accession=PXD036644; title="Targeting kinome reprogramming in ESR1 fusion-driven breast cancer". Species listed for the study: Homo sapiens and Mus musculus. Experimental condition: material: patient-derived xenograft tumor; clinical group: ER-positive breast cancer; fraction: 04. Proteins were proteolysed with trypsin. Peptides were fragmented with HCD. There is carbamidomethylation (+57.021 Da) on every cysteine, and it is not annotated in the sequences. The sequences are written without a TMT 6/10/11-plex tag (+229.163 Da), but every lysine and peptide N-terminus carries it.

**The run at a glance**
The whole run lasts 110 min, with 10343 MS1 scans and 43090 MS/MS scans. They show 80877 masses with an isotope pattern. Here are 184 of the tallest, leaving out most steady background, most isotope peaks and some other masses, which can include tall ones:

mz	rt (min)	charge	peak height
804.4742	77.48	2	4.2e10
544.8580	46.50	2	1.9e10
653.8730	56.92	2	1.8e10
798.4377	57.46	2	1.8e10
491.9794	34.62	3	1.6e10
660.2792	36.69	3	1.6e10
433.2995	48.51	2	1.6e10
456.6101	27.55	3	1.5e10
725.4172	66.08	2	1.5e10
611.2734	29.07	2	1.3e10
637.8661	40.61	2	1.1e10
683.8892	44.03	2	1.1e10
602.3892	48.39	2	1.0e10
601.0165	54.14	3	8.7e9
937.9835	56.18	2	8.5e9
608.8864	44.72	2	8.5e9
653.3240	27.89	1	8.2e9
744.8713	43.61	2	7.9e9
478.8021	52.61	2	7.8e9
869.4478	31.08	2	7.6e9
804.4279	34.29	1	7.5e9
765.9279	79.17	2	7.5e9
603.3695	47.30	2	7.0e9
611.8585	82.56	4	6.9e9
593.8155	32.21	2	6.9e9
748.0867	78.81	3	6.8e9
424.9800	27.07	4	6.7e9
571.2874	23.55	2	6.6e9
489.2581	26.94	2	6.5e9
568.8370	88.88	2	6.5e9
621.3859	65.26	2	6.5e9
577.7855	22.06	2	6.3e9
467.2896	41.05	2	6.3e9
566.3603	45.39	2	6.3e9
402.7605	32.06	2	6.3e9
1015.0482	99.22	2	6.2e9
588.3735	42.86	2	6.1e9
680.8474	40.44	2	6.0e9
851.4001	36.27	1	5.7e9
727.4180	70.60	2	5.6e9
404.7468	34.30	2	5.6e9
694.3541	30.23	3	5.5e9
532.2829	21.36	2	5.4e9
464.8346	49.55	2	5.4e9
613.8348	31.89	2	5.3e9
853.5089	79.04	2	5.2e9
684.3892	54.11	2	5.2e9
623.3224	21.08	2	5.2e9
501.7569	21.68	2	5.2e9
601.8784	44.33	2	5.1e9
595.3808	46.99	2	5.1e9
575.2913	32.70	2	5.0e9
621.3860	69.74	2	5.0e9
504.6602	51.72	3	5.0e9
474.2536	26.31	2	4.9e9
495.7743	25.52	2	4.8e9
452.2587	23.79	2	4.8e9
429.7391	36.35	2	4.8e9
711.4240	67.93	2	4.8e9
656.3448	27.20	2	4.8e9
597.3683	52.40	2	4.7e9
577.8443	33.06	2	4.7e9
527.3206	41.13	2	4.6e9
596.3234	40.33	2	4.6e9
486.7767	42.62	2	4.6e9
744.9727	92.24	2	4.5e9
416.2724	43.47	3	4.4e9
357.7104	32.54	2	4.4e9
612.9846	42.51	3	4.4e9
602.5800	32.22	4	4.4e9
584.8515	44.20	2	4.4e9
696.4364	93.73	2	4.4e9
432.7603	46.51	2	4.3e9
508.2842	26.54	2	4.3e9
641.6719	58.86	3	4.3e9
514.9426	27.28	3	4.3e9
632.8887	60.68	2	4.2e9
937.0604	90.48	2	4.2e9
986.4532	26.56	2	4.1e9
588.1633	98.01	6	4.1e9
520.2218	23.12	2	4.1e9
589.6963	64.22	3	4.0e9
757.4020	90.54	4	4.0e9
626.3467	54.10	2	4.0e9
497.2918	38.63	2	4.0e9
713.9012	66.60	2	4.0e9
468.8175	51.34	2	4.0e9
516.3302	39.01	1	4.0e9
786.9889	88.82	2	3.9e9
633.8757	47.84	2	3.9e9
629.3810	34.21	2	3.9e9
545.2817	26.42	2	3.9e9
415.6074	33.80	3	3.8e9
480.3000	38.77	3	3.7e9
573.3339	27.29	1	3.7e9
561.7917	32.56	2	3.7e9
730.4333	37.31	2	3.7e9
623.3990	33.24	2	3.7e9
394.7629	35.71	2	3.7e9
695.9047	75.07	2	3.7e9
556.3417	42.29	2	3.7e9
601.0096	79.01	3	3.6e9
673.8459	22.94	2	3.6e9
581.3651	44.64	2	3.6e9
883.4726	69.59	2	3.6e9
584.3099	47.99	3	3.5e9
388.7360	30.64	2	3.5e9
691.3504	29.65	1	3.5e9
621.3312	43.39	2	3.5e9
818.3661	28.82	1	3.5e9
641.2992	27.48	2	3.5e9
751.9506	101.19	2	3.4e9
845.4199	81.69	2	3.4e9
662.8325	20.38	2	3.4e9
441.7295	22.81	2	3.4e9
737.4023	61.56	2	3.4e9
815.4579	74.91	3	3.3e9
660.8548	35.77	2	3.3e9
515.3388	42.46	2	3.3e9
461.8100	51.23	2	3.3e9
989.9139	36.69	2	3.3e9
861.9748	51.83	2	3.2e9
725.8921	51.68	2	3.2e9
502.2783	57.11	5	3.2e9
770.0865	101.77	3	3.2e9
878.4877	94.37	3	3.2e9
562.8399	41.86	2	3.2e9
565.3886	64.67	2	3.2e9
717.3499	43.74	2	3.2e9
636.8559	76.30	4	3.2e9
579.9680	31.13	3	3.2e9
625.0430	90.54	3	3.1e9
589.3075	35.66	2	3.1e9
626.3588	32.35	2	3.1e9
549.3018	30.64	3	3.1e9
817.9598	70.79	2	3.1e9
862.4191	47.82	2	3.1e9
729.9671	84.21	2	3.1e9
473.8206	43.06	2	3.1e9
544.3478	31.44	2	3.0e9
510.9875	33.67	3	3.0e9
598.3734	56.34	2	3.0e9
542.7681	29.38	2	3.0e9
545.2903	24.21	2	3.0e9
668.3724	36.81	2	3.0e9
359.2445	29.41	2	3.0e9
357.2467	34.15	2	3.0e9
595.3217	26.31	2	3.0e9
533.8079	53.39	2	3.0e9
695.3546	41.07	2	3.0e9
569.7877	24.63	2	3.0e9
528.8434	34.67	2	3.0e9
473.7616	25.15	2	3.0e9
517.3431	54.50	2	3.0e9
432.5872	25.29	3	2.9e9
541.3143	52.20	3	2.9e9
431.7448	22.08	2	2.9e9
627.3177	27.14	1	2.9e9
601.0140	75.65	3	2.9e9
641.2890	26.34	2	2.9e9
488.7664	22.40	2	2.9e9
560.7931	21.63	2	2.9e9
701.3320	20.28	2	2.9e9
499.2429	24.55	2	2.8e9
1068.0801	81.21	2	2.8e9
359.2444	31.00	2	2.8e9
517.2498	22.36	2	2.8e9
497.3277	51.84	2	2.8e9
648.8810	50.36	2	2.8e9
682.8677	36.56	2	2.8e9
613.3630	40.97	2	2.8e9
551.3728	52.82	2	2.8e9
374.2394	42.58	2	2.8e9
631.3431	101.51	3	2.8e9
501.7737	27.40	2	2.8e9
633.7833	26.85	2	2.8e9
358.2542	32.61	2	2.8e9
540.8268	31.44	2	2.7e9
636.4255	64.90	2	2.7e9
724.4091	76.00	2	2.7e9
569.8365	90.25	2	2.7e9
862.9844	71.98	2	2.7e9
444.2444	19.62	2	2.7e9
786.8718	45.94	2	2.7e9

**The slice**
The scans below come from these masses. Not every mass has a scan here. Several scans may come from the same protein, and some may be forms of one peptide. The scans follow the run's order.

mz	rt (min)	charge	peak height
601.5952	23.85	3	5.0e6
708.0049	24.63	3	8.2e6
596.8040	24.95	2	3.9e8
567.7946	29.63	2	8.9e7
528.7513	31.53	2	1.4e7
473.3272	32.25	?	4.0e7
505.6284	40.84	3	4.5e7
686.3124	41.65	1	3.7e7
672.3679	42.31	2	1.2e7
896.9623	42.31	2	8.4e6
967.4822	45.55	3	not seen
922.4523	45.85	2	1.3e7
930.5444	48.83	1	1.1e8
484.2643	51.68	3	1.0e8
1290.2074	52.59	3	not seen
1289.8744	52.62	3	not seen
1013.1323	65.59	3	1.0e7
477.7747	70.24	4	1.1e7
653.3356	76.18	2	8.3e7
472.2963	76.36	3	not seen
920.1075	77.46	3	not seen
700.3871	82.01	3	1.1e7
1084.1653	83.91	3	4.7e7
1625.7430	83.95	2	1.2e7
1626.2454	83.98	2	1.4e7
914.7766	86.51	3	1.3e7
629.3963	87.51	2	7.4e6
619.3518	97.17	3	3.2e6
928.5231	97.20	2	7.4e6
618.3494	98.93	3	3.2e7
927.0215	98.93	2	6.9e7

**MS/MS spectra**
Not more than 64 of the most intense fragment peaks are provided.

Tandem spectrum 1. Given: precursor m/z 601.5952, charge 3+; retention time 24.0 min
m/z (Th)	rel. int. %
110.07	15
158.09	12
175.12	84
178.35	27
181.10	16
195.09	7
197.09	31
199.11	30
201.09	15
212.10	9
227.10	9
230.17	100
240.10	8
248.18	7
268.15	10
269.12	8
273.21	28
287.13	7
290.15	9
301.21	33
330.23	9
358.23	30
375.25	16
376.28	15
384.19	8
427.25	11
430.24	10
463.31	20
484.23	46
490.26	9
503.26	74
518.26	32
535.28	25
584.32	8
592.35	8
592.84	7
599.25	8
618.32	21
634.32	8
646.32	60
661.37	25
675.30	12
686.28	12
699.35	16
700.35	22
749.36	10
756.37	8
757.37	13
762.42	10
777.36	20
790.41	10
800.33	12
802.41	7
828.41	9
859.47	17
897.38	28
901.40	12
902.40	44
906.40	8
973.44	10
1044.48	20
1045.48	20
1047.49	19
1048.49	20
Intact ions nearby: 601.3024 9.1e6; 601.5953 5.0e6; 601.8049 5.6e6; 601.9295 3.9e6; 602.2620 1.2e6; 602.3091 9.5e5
First choice: QCQMEPNSDGHDR (prob. 99%)
Ions assigned:
y1 175.12
y2 290.15
y4 484.23
y5 599.25
y6 686.28
y7 800.33
y8 897.38
b1 358.23
b2 518.26
b3 646.32
b4 777.36
b5 906.40
y1-NH3 158.09
a1 330.23
a2 490.26
a3 618.32
a4 749.36
imm. H 110.07
tag ion 230.17

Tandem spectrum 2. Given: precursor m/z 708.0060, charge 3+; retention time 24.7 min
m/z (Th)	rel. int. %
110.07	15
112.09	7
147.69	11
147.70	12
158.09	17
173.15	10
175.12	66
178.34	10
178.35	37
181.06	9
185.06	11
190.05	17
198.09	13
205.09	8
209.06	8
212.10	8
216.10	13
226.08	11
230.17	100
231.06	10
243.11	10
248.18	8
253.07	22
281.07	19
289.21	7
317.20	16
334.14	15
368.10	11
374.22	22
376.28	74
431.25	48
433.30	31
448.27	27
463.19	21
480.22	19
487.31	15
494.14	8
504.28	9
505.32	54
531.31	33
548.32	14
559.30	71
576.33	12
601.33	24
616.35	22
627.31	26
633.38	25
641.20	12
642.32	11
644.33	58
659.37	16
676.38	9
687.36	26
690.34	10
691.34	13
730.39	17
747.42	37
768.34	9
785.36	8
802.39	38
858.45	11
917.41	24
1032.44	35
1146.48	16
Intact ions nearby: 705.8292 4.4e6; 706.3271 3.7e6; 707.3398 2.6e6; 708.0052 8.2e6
First choice: SGGQQDDDNTQNQEK (prob. 99%)
Ions assigned:
y1 376.28
y2 505.32
y3 633.38
y4 747.42
b1 317.20
b2 374.22
b3 431.25
b4 559.30
b5 687.36
b6 802.39
b7 917.41
b8 1032.44
b9 1146.48
y2-H2O 487.31
y3-NH3 616.35
y4-NH3 730.39
y5-NH3 858.45
b6-NH3 785.36
a1 289.21
a4 531.31
a5 659.37
internal NT-H2O 198.09
internal NT 216.10
internal DD 231.06
internal QN 243.11
tag ion 230.17

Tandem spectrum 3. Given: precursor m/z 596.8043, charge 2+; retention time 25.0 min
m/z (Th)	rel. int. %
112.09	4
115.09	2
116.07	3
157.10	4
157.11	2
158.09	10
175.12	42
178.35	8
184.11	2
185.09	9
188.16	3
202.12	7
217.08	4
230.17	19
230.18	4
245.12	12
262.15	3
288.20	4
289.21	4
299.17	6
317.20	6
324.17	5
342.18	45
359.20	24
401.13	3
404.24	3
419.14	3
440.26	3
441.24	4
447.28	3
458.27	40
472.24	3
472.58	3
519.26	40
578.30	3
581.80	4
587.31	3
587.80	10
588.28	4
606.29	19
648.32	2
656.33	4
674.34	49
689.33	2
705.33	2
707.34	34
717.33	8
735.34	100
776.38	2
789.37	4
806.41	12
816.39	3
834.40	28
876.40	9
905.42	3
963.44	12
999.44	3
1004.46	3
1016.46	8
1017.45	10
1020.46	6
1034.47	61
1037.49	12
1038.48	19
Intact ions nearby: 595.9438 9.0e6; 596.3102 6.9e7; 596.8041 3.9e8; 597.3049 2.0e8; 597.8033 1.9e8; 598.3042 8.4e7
First choice: SSDSEVPSR (prob. 99%)
Ions assigned:
y1 175.12
y2 262.15
y3 359.20
y4 458.27
y5 587.31
y6 674.34
y7 789.37
y8 876.40
b1 317.20
b2 404.24
b3 519.26
b4 606.29
b5 735.34
b6 834.40
y1-H2O 157.11
y1-NH3 158.09
y2-NH3 245.12
y3-NH3 342.18
y4-H2O 440.26
y4-NH3 441.24
y6-H2O 656.33
b5-H2O 717.33
b6-H2O 816.39
a1 289.21
a4 578.30
a5 707.34
a6 806.41
precursor-H2O^2+ 587.80
internal PS-CO 157.10
internal PS 185.09
internal SE 217.08
internal SDSE 419.14
imm. R-NH3 112.09
tag ion 230.17

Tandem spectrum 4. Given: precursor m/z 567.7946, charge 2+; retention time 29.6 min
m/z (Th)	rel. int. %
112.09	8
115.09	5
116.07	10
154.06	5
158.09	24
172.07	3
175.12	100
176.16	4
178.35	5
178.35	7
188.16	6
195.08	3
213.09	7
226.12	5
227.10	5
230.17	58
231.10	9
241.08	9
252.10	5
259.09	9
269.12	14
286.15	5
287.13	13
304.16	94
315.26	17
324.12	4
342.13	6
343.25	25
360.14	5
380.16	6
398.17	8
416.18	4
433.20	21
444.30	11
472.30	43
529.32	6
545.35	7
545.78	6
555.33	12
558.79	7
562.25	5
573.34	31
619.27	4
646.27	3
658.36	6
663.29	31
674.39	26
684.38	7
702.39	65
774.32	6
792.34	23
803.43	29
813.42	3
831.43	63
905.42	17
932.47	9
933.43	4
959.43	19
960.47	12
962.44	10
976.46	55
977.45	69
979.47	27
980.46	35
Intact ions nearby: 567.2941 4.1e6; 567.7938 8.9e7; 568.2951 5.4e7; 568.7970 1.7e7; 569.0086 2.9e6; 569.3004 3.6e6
First choice: LETEEER (prob. 99%)
Ions assigned:
y1 175.12
y2 304.16
y3 433.20
y4 562.25
y5 663.29
y6 792.34
b1 343.25
b2 472.30
b3 573.34
b4 702.39
b5 831.43
b6 960.47
y1-NH3 158.09
y2-H2O 286.15
y2-NH3 287.13
y3-NH3 416.18
y5-NH3 646.27
y6-H2O 774.32
b3-H2O 555.33
b4-H2O 684.38
b5-H2O 813.42
a1 315.26
a2 444.30
a3 545.35
a4 674.39
a5 803.43
a6 932.47
precursor-H2O^2+ 558.79
internal ET-H2O 213.09
internal ET 231.10
internal EE-H2O 241.08
internal EE 259.09
internal ETE-H2O 342.13
internal ETE 360.14
imm. R-NH3 112.09
tag ion 230.17

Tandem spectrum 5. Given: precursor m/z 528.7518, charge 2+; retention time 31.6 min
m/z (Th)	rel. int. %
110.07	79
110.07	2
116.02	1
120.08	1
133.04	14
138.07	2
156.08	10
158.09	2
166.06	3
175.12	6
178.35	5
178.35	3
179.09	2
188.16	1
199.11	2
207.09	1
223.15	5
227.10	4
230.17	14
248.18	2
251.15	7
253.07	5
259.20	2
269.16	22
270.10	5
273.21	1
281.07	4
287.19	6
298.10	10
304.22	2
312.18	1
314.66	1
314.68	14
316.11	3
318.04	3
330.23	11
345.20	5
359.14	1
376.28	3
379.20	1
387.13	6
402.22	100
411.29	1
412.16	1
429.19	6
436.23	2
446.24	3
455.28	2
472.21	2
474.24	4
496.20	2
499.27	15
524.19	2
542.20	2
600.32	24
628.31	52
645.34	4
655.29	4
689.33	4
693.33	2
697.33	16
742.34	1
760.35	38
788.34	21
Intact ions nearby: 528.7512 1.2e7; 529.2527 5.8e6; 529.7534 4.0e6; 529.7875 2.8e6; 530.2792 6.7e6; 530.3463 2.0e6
First choice: GDPECHL (prob. 90%)
Ions assigned:
y2 269.16
y3 429.19
y5 655.29
b1 287.19
b2 402.22
b3 499.27
b4 628.31
b5 788.34
y2-H2O 251.15
a1 259.20
a4 600.32
a5 760.35
internal PE-CO 199.11
internal PE 227.10
internal CH-CO 270.10
internal CH 298.10
internal PEC 387.13
internal PECH 524.19
imm. H 110.07
imm. C(cam) 133.04
tag ion 230.17

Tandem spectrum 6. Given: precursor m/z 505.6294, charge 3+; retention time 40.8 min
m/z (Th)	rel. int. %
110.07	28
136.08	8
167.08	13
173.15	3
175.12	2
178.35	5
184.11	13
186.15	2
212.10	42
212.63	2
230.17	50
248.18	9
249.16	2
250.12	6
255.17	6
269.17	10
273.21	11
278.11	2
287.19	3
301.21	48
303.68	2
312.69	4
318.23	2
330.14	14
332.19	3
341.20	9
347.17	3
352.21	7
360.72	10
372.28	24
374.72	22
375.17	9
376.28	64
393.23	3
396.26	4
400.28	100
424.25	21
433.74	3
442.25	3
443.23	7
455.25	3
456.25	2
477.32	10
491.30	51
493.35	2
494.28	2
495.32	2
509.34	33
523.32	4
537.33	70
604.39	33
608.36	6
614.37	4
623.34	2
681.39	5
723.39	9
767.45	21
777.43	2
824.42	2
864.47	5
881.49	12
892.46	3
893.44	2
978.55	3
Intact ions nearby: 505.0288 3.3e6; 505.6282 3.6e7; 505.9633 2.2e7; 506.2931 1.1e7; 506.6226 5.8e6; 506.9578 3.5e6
First choice: AVHPNYLDK (prob. 99%)
Ions assigned:
y1 376.28
y2 491.30
y3 604.39
y4 767.45
y5 881.49
y6 978.55
b1 301.21
b2 400.28
b3 537.33
b3^2+ 269.17
b5^2+ 374.72
b6^2+ 456.25
y5-NH3 864.47
a1 273.21
a2 372.28
a3 509.34
internal PN-CO 184.11
internal PN 212.10
internal NY-CO 250.12
internal NY 278.11
internal PNY 375.17
imm. H 110.07
imm. Y 136.08
tag ion 230.17

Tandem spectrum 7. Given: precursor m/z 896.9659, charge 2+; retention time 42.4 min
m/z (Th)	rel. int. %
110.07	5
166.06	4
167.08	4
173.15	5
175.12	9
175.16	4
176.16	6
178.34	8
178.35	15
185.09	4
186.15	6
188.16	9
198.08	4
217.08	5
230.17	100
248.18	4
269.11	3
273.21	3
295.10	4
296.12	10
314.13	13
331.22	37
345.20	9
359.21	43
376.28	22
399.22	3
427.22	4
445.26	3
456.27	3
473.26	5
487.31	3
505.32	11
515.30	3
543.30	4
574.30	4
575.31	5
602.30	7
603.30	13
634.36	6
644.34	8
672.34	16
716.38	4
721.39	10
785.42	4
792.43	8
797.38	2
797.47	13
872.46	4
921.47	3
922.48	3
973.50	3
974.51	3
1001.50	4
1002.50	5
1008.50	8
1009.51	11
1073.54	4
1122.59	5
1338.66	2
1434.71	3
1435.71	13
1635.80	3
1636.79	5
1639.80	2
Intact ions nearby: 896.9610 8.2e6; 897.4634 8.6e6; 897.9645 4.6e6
First choice: EPSEISEASEEK (prob. 99%)
Ions assigned:
y1 376.28
y2 505.32
y3 634.36
y4 721.39
y5 792.43
y6 921.47
y7 1008.50
y11 1434.71
b1 359.21
b2 456.27
b3 543.30
b4 672.34
b5 785.42
b6 872.46
b7 1001.50
y2-H2O 487.31
a1 331.22
a3 515.30
a4 644.34
a7 973.50
internal PSE-H2O 296.12
internal PSE 314.13
internal PSEI 427.22
tag ion 230.17
y6 iso1 922.48
a7 iso1 974.51
b7 iso1 1002.50

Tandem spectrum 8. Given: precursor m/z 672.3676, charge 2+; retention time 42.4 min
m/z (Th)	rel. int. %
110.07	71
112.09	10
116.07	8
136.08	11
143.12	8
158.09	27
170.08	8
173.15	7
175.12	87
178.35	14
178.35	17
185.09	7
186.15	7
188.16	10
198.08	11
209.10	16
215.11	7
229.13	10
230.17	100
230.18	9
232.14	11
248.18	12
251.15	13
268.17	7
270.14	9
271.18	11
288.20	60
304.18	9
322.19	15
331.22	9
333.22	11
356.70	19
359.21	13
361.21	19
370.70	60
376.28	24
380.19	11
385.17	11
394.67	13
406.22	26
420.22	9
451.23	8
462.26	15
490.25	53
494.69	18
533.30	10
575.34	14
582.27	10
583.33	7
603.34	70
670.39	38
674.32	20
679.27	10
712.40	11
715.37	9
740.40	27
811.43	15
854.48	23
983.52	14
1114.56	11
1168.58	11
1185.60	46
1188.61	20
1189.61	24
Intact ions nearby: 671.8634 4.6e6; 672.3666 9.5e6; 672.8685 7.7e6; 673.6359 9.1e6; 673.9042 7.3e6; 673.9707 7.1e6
First choice: MELHALSTGR (prob. 99%)
Ions assigned:
y1 175.12
y2 232.14
y4 420.22
y5 533.30
y8 854.48
y9 983.52
b1 361.21
b2 490.25
b3 603.34
b4 740.40
b5 811.43
b5^2+ 406.22
y1-NH3 158.09
y2-NH3 215.11
a1 333.22
a2 462.26
a3 575.34
a4 712.40
internal LHA 322.19
internal ELH 380.19
internal ELHA 451.23
imm. H 110.07
imm. R-NH3 112.09
tag ion 230.17

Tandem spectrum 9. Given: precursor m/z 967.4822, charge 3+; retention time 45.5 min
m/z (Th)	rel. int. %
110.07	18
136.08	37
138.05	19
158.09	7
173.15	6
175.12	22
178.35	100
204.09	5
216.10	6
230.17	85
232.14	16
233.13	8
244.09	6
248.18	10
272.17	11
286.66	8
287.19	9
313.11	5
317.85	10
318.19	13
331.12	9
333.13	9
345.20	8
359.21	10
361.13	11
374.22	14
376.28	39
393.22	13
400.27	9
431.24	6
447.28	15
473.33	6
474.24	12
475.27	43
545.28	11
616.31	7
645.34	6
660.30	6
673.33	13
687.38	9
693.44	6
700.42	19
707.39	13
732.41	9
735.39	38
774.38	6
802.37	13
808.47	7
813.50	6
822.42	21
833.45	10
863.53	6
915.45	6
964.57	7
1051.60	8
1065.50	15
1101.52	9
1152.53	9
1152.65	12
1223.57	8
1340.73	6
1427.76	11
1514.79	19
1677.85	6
First choice: GSTPYSQDSAYSSSTTSTSFKPR (prob. 99%)
Ions assigned:
y1 175.12
y2 272.17
y5 863.53
y6 964.57
y7 1051.60
y8 1152.65
y10 1340.73
y11 1427.76
y12 1514.79
y13 1677.85
b1 287.19
b2 374.22
b3 475.27
b5 735.39
b6 822.42
b8 1065.50
b9 1152.53
b10 1223.57
y1-NH3 158.09
a3 447.28
a5 707.39
internal SQD-H2O 313.11
internal SQD 331.12
imm. Y 136.08
tag ion 230.17

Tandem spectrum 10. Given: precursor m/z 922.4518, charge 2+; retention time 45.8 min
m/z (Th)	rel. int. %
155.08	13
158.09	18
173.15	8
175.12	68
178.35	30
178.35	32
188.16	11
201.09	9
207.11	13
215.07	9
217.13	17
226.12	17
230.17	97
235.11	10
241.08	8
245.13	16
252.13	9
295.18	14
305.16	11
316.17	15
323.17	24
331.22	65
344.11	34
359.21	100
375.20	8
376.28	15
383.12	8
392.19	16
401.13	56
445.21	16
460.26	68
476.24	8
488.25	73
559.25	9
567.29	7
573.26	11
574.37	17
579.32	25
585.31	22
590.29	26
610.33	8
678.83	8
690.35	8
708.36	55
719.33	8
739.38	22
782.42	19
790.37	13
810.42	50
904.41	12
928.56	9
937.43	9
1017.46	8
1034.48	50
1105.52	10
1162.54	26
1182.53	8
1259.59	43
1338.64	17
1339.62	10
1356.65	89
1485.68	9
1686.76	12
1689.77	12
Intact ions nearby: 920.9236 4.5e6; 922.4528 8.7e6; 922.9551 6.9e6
First choice: EEPPGAPFAENTAER (prob. 99%)
Ions assigned:
y1 175.12
y3 375.20
y4 476.24
y5 590.29
y6 719.33
y7 790.37
y8 937.43
y9 1034.48
y10 1105.52
y11 1162.54
y12 1259.59
y13 1356.65
y13^2+ 678.83
y14 1485.68
b1 359.21
b2 488.25
b3 585.31
b5 739.38
b6 810.42
y1-NH3 158.09
y5-NH3 573.26
y9-NH3 1017.46
y13-H2O 1338.64
y13-NH3 1339.62
b3-H2O 567.29
a1 331.22
a2 460.26
a6 782.42
internal PG 155.08
internal AE 201.09
internal PF-CO 217.13
internal PGA 226.12
internal PF 245.13
internal PPG 252.13
internal APF 316.17
internal PPGA 323.17
internal PFAE 445.21
internal PFAEN 559.25
tag ion 230.17

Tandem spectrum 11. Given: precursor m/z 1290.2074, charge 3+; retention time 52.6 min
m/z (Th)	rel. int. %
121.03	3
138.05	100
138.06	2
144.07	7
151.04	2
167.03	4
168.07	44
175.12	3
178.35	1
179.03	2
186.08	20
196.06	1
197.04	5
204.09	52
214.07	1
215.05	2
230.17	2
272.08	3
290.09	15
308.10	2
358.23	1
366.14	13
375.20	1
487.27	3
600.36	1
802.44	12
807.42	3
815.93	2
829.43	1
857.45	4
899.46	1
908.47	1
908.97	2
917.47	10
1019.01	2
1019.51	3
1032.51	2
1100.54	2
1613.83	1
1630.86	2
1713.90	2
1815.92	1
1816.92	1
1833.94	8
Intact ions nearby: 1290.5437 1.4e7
First choice: QELN[Glycan:HexNAc4Hex5NeuGc2]DSLQVAER picked at isotope +1 (prob. 90%)
Ions assigned:
y1 175.12
y3 375.20
y7 802.44
y8 917.47
b1 358.23
b2 487.27
b3 600.36
b5 829.43
y8-H2O 899.46
HexNAc fragment 138.05
HexNAc fragment 144.07
HexNAc-2H2O 168.07
HexNAc-H2O 186.08
HexNAc 204.09
NeuGc-H2O 290.09
NeuGc 308.10
HexHexNAc 366.14
Y0^2+ 815.93
Y2^2+ 1019.01
Y0 1630.86
Y1 1833.94
tag ion 230.17
Y2^2+ iso1 1019.51

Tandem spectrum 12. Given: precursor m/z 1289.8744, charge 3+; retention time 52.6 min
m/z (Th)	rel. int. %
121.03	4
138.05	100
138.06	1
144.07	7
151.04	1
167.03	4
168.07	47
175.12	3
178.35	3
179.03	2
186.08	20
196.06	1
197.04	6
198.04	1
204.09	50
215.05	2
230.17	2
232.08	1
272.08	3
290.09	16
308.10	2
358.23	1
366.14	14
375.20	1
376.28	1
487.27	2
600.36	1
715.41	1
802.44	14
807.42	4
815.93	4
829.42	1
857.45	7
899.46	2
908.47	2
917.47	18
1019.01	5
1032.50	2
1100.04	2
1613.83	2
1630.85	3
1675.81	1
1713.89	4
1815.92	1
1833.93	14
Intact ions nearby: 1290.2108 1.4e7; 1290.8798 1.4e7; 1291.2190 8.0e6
First choice: QELN[Glycan:HexNAc4Hex5NeuGc2]DSLQVAER (prob. 90%)
Ions assigned:
y1 175.12
y3 375.20
y6 715.41
y7 802.44
y8 917.47
b1 358.23
b2 487.27
b3 600.36
b5 829.42
y8-H2O 899.46
HexNAc fragment 138.05
HexNAc fragment 144.07
HexNAc-2H2O 168.07
HexNAc-H2O 186.08
HexNAc 204.09
NeuGc-H2O 290.09
NeuGc 308.10
HexHexNAc 366.14
Y0^2+ 815.93
Y2^2+ 1019.01
Y3^2+ 1100.04
Y0 1630.85
Y1 1833.93
tag ion 230.17

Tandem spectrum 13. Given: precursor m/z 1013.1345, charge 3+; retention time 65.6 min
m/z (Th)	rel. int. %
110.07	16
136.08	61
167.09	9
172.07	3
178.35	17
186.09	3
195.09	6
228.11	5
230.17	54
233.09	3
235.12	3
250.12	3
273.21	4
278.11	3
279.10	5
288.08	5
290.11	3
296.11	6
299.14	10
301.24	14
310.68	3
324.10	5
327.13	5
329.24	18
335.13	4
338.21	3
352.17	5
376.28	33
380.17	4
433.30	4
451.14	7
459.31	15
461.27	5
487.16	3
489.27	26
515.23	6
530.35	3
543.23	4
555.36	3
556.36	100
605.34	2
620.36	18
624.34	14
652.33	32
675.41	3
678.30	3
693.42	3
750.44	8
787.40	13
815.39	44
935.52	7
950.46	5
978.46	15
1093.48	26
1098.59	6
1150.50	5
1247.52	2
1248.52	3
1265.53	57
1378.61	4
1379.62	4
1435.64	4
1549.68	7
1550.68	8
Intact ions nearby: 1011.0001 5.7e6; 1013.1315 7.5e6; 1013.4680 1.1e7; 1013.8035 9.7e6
First choice: VCYYYDGDIGNYYYGQGHPM[Oxidation]K (prob. 85%) / VCYYYDGDIGNYYYGQGHP[Oxidation]MK (prob. 10%)
Ions assigned (best match):
y1 376.28
y3 620.36
y3^2+ 310.68
b1 329.24
b2 489.27
b3 652.33
b4 815.39
b5 978.46
b6 1093.48
b7 1150.50
b8 1265.53
b9 1378.61
b10 1435.64
b11 1549.68
y2-CH4SO 459.31
y3-CH4SO 556.36
y4-CH4SO 693.42
y5-CH4SO 750.44
y7-CH4SO 935.52
y8-CH4SO 1098.59
b8-H2O 1247.52
a1 301.24
a2 461.27
a3 624.34
a4 787.40
a5 950.46
internal GH-CO 167.09
internal GN 172.07
internal GQ 186.09
internal GH 195.09
internal HP 235.12
internal NY-CO 250.12
internal NY 278.11
internal YD 279.10
internal DGD 288.08
internal CY-CO 296.11
internal YY-CO 299.14
internal CY 324.10
internal YY 327.13
internal GNY 335.13
internal GQGH 380.17
internal YDGD 451.14
internal CYY 487.16
imm. H 110.07
imm. Y 136.08
tag ion 230.17
b8-H2O iso1 1248.52
b9 iso1 1379.62
b11 iso1 1550.68

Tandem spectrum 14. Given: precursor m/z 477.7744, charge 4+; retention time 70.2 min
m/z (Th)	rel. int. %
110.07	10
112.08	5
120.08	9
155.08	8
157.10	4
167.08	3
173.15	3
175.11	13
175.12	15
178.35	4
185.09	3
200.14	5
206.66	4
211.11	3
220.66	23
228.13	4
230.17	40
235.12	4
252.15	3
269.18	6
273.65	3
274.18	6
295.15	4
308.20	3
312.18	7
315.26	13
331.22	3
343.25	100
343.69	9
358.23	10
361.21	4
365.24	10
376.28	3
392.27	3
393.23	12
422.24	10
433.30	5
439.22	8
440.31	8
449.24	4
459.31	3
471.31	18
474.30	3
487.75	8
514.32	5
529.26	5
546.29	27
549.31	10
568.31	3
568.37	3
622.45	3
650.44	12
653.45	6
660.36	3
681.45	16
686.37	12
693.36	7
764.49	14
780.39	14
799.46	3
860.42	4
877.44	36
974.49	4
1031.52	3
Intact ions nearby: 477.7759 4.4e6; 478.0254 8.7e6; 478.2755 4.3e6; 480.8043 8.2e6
First choice: IPPLNLGPPSFPHHR (prob. 99%)
Ions assigned:
y1 175.12
y2 312.18
y3 449.24
y4 546.29
y4^2+ 273.65
y5 693.36
y6 780.39
y7 877.44
y7^2+ 439.22
y8 974.49
y8^2+ 487.75
y9 1031.52
y12^2+ 686.37
y12^4+ 343.69
b1 343.25
b2 440.31
b4 650.44
b5 764.49
y2-NH3 295.15
y4-NH3 529.26
y7-NH3 860.42
a1 315.26
a4 622.45
internal GP 155.08
internal PS-CO 157.10
internal PS-H2O 167.08
internal PS 185.09
internal LN-CO 200.14
internal LN 228.13
internal PH 235.12
internal PPL 308.20
internal PPLN 422.24
imm. H 110.07
imm. F 120.08
tag ion 230.17

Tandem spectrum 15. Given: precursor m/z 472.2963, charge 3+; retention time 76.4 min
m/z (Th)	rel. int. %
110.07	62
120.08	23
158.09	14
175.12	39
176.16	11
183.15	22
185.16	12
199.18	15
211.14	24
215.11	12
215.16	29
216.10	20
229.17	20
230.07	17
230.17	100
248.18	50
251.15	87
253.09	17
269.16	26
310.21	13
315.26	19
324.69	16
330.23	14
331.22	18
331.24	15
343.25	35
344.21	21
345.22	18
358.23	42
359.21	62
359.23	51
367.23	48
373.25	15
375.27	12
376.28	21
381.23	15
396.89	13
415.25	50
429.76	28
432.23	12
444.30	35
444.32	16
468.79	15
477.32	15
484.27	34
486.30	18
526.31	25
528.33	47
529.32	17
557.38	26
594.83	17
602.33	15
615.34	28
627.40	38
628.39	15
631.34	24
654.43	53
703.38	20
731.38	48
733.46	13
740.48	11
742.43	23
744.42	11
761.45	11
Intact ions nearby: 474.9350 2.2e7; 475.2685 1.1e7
First choice: RDFLPLVLGR (prob. 99%)
Ions assigned:
y1 175.12
y3 345.22
y4 444.30
y5 557.38
y6 654.43
b2^2+ 251.15
b3^2+ 324.69
b4 761.45
b4^2+ 381.23
b5^2+ 429.76
b6^2+ 486.30
y1-NH3 158.09
y2-NH3 215.11
b2-NH3 484.27
b3-NH3 631.34
b4-NH3 744.42
a4 733.46
internal PLV 310.21
imm. F 120.08
tag ion 230.17

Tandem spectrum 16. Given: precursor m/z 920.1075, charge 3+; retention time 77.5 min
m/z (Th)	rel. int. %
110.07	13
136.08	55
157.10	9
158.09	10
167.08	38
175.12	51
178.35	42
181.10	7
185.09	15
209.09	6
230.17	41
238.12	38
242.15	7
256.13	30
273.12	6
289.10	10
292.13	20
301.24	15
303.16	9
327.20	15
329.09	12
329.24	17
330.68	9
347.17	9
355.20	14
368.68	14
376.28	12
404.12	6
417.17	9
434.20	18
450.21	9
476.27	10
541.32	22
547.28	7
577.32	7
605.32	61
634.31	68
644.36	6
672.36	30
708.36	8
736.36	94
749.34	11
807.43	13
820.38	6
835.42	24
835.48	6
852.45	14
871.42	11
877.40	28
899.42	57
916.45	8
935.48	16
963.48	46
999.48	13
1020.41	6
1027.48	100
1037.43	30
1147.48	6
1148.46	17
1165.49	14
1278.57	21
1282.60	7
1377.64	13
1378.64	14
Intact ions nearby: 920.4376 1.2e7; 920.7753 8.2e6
First choice: VM[Oxidation]EMYQPSAVVLQCGADSLSGDR (prob. 99%)
Ions assigned:
y1 175.12
y3 347.17
y4 434.20
y5 547.28
y6 634.31
y7 749.34
y8 820.38
y9 877.40
y10 1037.43
y11 1165.49
y12 1278.57
y13 1377.64
b1 329.24
b2 476.27
b3 605.32
b4 736.36
b5 899.42
b6 1027.48
b9 1282.60
y1-NH3 158.09
y2-NH3 273.12
y4-NH3 417.17
y4-NH3^2+ 209.09
y10-NH3 1020.41
y11-H2O 1147.48
y11-NH3 1148.46
b3-CH4SO 541.32
b4-CH4SO 672.36
b5-CH4SO 835.42
b6-CH4SO 963.48
a1 301.24
a3 577.32
a4 708.36
a5 871.42
a6 999.48
internal PS-CO 157.10
internal PS-H2O 167.08
internal PS 185.09
internal PSA-H2O 238.12
internal LQ 242.15
internal PSA 256.13
internal QC 289.10
internal YQ 292.13
internal PSAV 355.20
internal CGAD 404.12
imm. Y 136.08
tag ion 230.17
y13 iso1 1378.64

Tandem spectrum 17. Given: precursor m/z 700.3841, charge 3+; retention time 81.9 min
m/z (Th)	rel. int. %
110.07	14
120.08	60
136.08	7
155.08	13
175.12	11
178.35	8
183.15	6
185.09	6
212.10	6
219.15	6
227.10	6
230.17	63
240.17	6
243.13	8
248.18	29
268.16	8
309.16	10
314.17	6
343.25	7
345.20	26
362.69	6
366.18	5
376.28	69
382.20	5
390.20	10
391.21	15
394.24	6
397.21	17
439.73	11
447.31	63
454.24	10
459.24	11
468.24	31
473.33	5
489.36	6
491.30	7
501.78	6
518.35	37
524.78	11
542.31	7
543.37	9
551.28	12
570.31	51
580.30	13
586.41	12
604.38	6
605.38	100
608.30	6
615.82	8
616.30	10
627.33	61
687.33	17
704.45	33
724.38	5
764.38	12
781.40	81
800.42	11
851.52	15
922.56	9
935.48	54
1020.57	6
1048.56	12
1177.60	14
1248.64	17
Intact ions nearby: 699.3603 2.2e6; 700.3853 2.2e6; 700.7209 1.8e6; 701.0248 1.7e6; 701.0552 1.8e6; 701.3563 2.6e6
First choice: DPQGPGPGLEAFVSAAK (prob. 90%)
Ions assigned:
y1 376.28
y2 447.31
y3 518.35
y4 605.38
y5 704.45
y6 851.52
y7 922.56
b1 345.20
b3 570.31
b4 627.33
b5 724.38
b6 781.40
b8 935.48
b9 1048.56
b10 1177.60
b11 1248.64
b6-NH3 764.38
a3 542.31
a9 1020.57
internal GP 155.08
internal GPG 212.10
internal LE 243.13
internal PGL 268.16
internal GPGP 309.16
internal LEA 314.17
internal PGLE 397.21
internal PGLEA 468.24
internal PGPGLE 551.28
imm. F 120.08
tag ion 230.17

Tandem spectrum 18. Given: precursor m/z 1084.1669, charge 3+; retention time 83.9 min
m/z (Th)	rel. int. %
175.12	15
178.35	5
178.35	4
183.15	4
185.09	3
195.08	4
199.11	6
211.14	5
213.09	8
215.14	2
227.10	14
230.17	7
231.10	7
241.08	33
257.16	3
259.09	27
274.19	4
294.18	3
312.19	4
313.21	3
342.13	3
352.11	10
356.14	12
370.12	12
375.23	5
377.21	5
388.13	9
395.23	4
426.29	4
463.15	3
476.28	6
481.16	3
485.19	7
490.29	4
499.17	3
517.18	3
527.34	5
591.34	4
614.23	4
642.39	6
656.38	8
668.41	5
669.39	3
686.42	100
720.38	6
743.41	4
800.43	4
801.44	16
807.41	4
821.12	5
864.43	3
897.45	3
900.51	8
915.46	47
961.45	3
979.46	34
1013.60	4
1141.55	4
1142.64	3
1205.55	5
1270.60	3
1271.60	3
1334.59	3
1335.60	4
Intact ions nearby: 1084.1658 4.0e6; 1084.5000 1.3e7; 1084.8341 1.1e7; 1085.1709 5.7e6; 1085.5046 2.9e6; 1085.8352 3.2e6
First choice: M[Oxidation]LTESGDPEEEEEEEEELVDPLTTVR (prob. 99%)
Ions assigned:
y1 175.12
y2 274.19
y3 375.23
y4 476.28
y6 686.42
y7 801.44
y8 900.51
y9 1013.60
y10 1142.64
b1 377.21
b2 490.29
b3 591.34
b4 720.38
b5 807.41
b6 864.43
b7 979.46
b9 1205.55
b10 1334.59
y2-NH3 257.16
y6-H2O 668.41
y6-NH3 669.39
b2-CH4SO 426.29
b3-CH4SO 527.34
b4-CH4SO 656.38
b5-CH4SO 743.41
b6-CH4SO 800.43
b7-CH4SO 915.46
b7-H2O 961.45
b9-CH4SO 1141.55
b10-CH4SO 1270.60
internal PL-CO 183.15
internal DP-CO 185.09
internal PE-CO 199.11
internal PL 211.14
internal DP 213.09
internal LT 215.14
internal PE 227.10
internal TE 231.10
internal EE-H2O 241.08
internal EE 259.09
internal PLT-H2O 294.18
internal PLT 312.19
internal DPE 342.13
internal PEE 356.14
internal EEE-H2O 370.12
internal EEE 388.13
internal PEEE 485.19
internal EEEE 517.18
internal PEEEE 614.23
tag ion 230.17
b10-CH4SO iso1 1271.60
b10 iso1 1335.60

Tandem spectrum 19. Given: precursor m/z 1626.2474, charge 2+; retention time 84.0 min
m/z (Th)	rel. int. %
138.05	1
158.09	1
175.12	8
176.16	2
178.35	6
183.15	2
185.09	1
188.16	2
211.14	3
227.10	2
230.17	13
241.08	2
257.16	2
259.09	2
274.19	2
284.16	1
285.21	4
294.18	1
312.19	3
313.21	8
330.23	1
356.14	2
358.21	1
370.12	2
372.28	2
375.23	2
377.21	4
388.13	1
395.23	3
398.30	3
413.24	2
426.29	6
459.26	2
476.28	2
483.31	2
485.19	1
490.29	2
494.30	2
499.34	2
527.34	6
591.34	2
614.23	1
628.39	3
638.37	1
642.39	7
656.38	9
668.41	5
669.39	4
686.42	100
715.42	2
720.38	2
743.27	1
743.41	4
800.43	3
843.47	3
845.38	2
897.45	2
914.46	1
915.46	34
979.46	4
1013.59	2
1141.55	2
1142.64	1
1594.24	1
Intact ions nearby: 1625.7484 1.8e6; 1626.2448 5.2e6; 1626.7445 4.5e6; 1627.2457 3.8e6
First choice: M[Oxidation]LTESGDPEEEEEEEEELVDPLTTVR picked at isotope +1 (prob. 90%)
Ions assigned:
y1 175.12
y2 274.19
y3 375.23
y4 476.28
y6 686.42
y9 1013.59
y10 1142.64
b1 377.21
b2 490.29
b3 591.34
b4 720.38
b7 979.46
y1-NH3 158.09
y2-NH3 257.16
y3-NH3 358.21
y4-NH3 459.26
y6-H2O 668.41
y6-NH3 669.39
b2-CH4SO 426.29
b3-CH4SO 527.34
b4-CH4SO 656.38
b5-CH4SO 743.41
b6-CH4SO 800.43
b7-CH4SO 915.46
b9-CH4SO 1141.55
internal PL-CO 183.15
internal PL 211.14
internal PE 227.10
internal EE-H2O 241.08
internal EE 259.09
internal PLT-H2O 294.18
internal PLT 312.19
internal PEE 356.14
internal EEE-H2O 370.12
internal EEE 388.13
internal PLTT 413.24
internal PEEE 485.19
internal PEEEE 614.23
internal PEEEEE 743.27
tag ion 230.17

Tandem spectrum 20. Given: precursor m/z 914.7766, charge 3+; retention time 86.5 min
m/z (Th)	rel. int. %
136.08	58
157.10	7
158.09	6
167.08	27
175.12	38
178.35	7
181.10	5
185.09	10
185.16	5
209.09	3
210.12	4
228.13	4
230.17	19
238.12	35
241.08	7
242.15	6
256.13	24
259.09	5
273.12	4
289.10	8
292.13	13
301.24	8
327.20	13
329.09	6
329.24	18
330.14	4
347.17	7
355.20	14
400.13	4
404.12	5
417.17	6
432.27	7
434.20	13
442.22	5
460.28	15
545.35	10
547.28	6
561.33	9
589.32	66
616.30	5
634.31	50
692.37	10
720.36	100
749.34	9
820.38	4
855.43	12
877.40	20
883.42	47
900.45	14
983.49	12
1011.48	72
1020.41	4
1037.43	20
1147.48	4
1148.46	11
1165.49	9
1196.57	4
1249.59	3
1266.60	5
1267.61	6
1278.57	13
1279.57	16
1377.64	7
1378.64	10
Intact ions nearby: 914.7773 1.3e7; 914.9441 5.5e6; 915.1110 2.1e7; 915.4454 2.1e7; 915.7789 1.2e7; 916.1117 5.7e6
Against scan 16, the neutral mass is about 15.99 Da lighter. Shared peaks include scan 16's y6, y7, y8, y9, y10, y11, y12 and y13. Shifted by that mass: that scan's b2 to 460.28, b3 to 589.32, b4 to 720.36, b5 to 883.42, b6 to 1011.48.
First choice: VMEMYQPSAVVLQCGADSLSGDR (prob. 99%)
Ions assigned:
y1 175.12
y3 347.17
y4 434.20
y5 547.28
y6 634.31
y7 749.34
y8 820.38
y9 877.40
y10 1037.43
y11 1165.49
y12 1278.57
y13 1377.64
b1 329.24
b2 460.28
b3 589.32
b4 720.36
b5 883.42
b6 1011.48
b9 1266.60
y1-NH3 158.09
y2-NH3 273.12
y3-NH3 330.14
y4-NH3 417.17
y4-NH3^2+ 209.09
y6-H2O 616.30
y10-NH3 1020.41
y11-H2O 1147.48
y11-NH3 1148.46
a1 301.24
a3 561.33
a4 692.37
a5 855.43
a6 983.49
internal PS-CO 157.10
internal PS-H2O 167.08
internal PS 185.09
internal PSA-H2O 238.12
internal LQ 242.15
internal PSA 256.13
internal QC 289.10
internal YQ 292.13
internal PSAV 355.20
internal CGAD 404.12
imm. Y 136.08
tag ion 230.17
b9 iso1 1267.61
y12 iso1 1279.57
y13 iso1 1378.64

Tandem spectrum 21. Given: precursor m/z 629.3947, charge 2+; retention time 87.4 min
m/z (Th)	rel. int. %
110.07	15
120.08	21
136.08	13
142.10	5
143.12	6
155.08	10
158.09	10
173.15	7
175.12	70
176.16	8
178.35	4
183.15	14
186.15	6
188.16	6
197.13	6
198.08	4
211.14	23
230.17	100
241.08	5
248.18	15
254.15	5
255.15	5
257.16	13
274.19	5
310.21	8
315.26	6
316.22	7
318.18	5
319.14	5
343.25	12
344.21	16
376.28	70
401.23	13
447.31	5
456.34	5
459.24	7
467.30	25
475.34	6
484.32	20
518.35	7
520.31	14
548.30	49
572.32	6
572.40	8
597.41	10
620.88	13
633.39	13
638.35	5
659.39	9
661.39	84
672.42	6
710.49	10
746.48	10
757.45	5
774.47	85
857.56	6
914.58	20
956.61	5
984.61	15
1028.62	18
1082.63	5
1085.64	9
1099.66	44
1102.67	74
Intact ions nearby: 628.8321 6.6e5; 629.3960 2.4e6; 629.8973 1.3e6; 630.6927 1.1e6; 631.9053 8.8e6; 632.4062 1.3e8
First choice: NGFLLPLVR (prob. 99%)
Ions assigned:
y1 175.12
y2 274.19
y4 484.32
y5 597.41
y6 710.49
y7 857.56
y8 914.58
b1 344.21
b2 401.23
b3 548.30
b4 661.39
b5 774.47
b7 984.61
y1-NH3 158.09
y2-NH3 257.16
y4-NH3 467.30
b5-NH3 757.45
a1 316.22
a3 520.31
a4 633.39
a5 746.48
a7 956.61
precursor-NH3^2+ 620.88
internal LP-CO 183.15
internal LP 211.14
internal PLV 310.21
internal GFL 318.18
imm. F 120.08
tag ion 230.17

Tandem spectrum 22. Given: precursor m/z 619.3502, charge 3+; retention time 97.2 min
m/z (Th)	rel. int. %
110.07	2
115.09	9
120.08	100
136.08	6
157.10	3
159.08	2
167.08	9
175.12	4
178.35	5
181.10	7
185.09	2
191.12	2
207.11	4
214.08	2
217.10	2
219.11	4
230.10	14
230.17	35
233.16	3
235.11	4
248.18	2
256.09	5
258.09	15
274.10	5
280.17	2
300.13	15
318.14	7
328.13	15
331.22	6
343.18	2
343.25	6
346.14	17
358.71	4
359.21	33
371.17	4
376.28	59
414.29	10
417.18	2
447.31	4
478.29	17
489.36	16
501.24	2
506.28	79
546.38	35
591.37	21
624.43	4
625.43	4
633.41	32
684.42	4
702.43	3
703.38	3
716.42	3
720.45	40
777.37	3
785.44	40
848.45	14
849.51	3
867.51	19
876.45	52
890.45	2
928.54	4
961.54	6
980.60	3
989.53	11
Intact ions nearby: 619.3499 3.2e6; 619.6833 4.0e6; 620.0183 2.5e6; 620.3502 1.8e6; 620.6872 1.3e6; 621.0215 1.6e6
First choice: EFIPCIFSSGIK (prob. 99%)
Ions assigned:
y1 376.28
y2 489.36
y3 546.38
y4 633.41
y5 720.45
y6 867.51
y7 980.60
b1 359.21
b2 506.28
b4 716.42
b5 876.45
b6 989.53
y5-H2O 702.43
y6-H2O 849.51
a1 331.22
a2 478.29
a3 591.37
a5 848.45
a6 961.54
internal FS-CO 207.11
internal FS-H2O 217.10
internal PC-CO 230.10
internal FS 235.11
internal PC 258.09
internal IPC 371.17
imm. F 120.08
tag ion 230.17

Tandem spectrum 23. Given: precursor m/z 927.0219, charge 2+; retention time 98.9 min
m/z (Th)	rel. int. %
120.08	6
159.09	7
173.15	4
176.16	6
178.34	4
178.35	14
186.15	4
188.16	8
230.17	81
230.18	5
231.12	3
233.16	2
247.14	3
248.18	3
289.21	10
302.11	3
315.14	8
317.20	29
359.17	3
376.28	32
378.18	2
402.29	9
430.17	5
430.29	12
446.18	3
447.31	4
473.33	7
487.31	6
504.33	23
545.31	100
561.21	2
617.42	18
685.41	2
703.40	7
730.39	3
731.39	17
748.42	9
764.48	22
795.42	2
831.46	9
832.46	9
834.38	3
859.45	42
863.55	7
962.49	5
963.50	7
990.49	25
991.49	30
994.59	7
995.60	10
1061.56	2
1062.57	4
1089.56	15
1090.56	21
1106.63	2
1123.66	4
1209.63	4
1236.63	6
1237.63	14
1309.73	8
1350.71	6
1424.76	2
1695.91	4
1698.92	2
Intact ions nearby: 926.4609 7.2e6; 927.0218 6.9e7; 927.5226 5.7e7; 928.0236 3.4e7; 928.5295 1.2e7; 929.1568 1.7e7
First choice: SLDWQMVFLQK (prob. 99%)
Ions assigned:
y1 376.28
y2 504.33
y3 617.42
y4 764.48
y5 863.55
y6 994.59
b1 317.20
b2 430.29
b3 545.31
b4 731.39
b5 859.45
b6 990.49
b7 1089.56
b8 1236.63
y2-NH3 487.31
a1 289.21
a2 402.29
a4 703.40
a5 831.46
a6 962.49
a7 1061.56
internal MV 231.12
internal VF 247.14
internal DW 302.11
internal WQ 315.14
internal QMV 359.17
internal MVF 378.18
internal DWQ 430.17
internal WQM 446.18
internal DWQM 561.21
imm. F 120.08
imm. W 159.09
tag ion 230.17
a5 iso1 832.46
b6 iso1 991.49

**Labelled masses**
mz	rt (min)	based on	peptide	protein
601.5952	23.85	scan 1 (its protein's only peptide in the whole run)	QCQMEPNSDGHDR	TRMT10A (rests on one peptide)
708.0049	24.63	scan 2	SGGQQDDDNTQNQEK	URB1
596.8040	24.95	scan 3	SSDSEVPSR	Clu
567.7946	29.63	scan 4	LETEEER	Grk2
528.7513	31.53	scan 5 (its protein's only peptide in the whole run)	GDPECHL	IGFBP2 (rests on one peptide)
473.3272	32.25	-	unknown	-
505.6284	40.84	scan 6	AVHPNYLDK	DNPEP
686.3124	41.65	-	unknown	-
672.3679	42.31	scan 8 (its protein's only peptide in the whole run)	MELHALSTGR	PSMB10 (rests on one peptide)
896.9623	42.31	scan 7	EPSEISEASEEK	SETD1A
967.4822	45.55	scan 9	GSTPYSQDSAYSSSTTSTSFKPR	SETD1A
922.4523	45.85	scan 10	EEPPGAPFAENTAER	SETD1A
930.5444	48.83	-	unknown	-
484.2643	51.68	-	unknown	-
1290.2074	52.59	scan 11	QELN[Glycan:HexNAc4Hex5NeuGc2]DSLQVAER picked at isotope +1	Clu
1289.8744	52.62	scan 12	QELN[Glycan:HexNAc4Hex5NeuGc2]DSLQVAER	Clu
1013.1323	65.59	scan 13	VCYYYDGDIGNYYYGQGHPM[Oxidation]K (site uncertain)	HDAC2
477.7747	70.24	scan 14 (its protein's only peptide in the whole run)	IPPLNLGPPSFPHHR	MAN1A2 (rests on one peptide)
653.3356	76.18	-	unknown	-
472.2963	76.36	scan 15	RDFLPLVLGR	Epx
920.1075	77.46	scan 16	VM[Oxidation]EMYQPSAVVLQCGADSLSGDR	HDAC2
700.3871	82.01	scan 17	DPQGPGPGLEAFVSAAK	URB1
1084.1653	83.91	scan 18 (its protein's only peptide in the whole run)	M[Oxidation]LTESGDPEEEEEEEEELVDPLTTVR	UQCRHL (or a close relative) (rests on one peptide)
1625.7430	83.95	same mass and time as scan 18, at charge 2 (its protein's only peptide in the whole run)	M[Oxidation]LTESGDPEEEEEEEEELVDPLTTVR	UQCRHL (or a close relative) (rests on one peptide)
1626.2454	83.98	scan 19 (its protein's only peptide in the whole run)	M[Oxidation]LTESGDPEEEEEEEEELVDPLTTVR picked at isotope +1	UQCRHL (or a close relative) (rests on one peptide)
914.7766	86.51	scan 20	VMEMYQPSAVVLQCGADSLSGDR	HDAC2
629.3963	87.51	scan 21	NGFLLPLVR	Epx
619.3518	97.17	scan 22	EFIPCIFSSGIK	URB1
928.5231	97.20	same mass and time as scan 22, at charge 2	EFIPCIFSSGIK	URB1
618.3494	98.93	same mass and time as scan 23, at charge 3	SLDWQMVFLQK	Grk2
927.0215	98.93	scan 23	SLDWQMVFLQK	Grk2

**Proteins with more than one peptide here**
- Scans 2, 17 and 22: 3 peptides of Nucleolar pre-ribosomal-associated protein 1 (URB1, O60287, Homo sapiens). These scans cover residues 41-57, 222-233 and 1395-1409 of its 2271 residues.
- Scans 3, 11 and 12: 2 peptides of Clusterin (Clu, Q06890, Mus musculus). These scans cover residues 324-335 and 392-400 of its 448 residues.
- Scans 4 and 23: 2 peptides of Beta-adrenergic receptor kinase 1 (Grk2, Q99MK8, Mus musculus). These scans cover residues 95-101 and 455-465 of its 689 residues.
- Scans 7, 9 and 10: 3 peptides of Histone-lysine N-methyltransferase SETD1A (SETD1A, O15047, Homo sapiens). These scans cover residues 277-299, 390-404 and 899-910 of its 1707 residues.
- Scans 13, 16 and 20: 2 peptides of Histone deacetylase 2 (HDAC2, Q92769, Homo sapiens). These scans cover residues 12-32 and 249-271 of its 488 residues.
- Scans 15 and 21: 2 peptides of Eosinophil peroxidase (Epx, P49290, Mus musculus). These scans cover residues 193-201 and 433-442 of its 716 residues.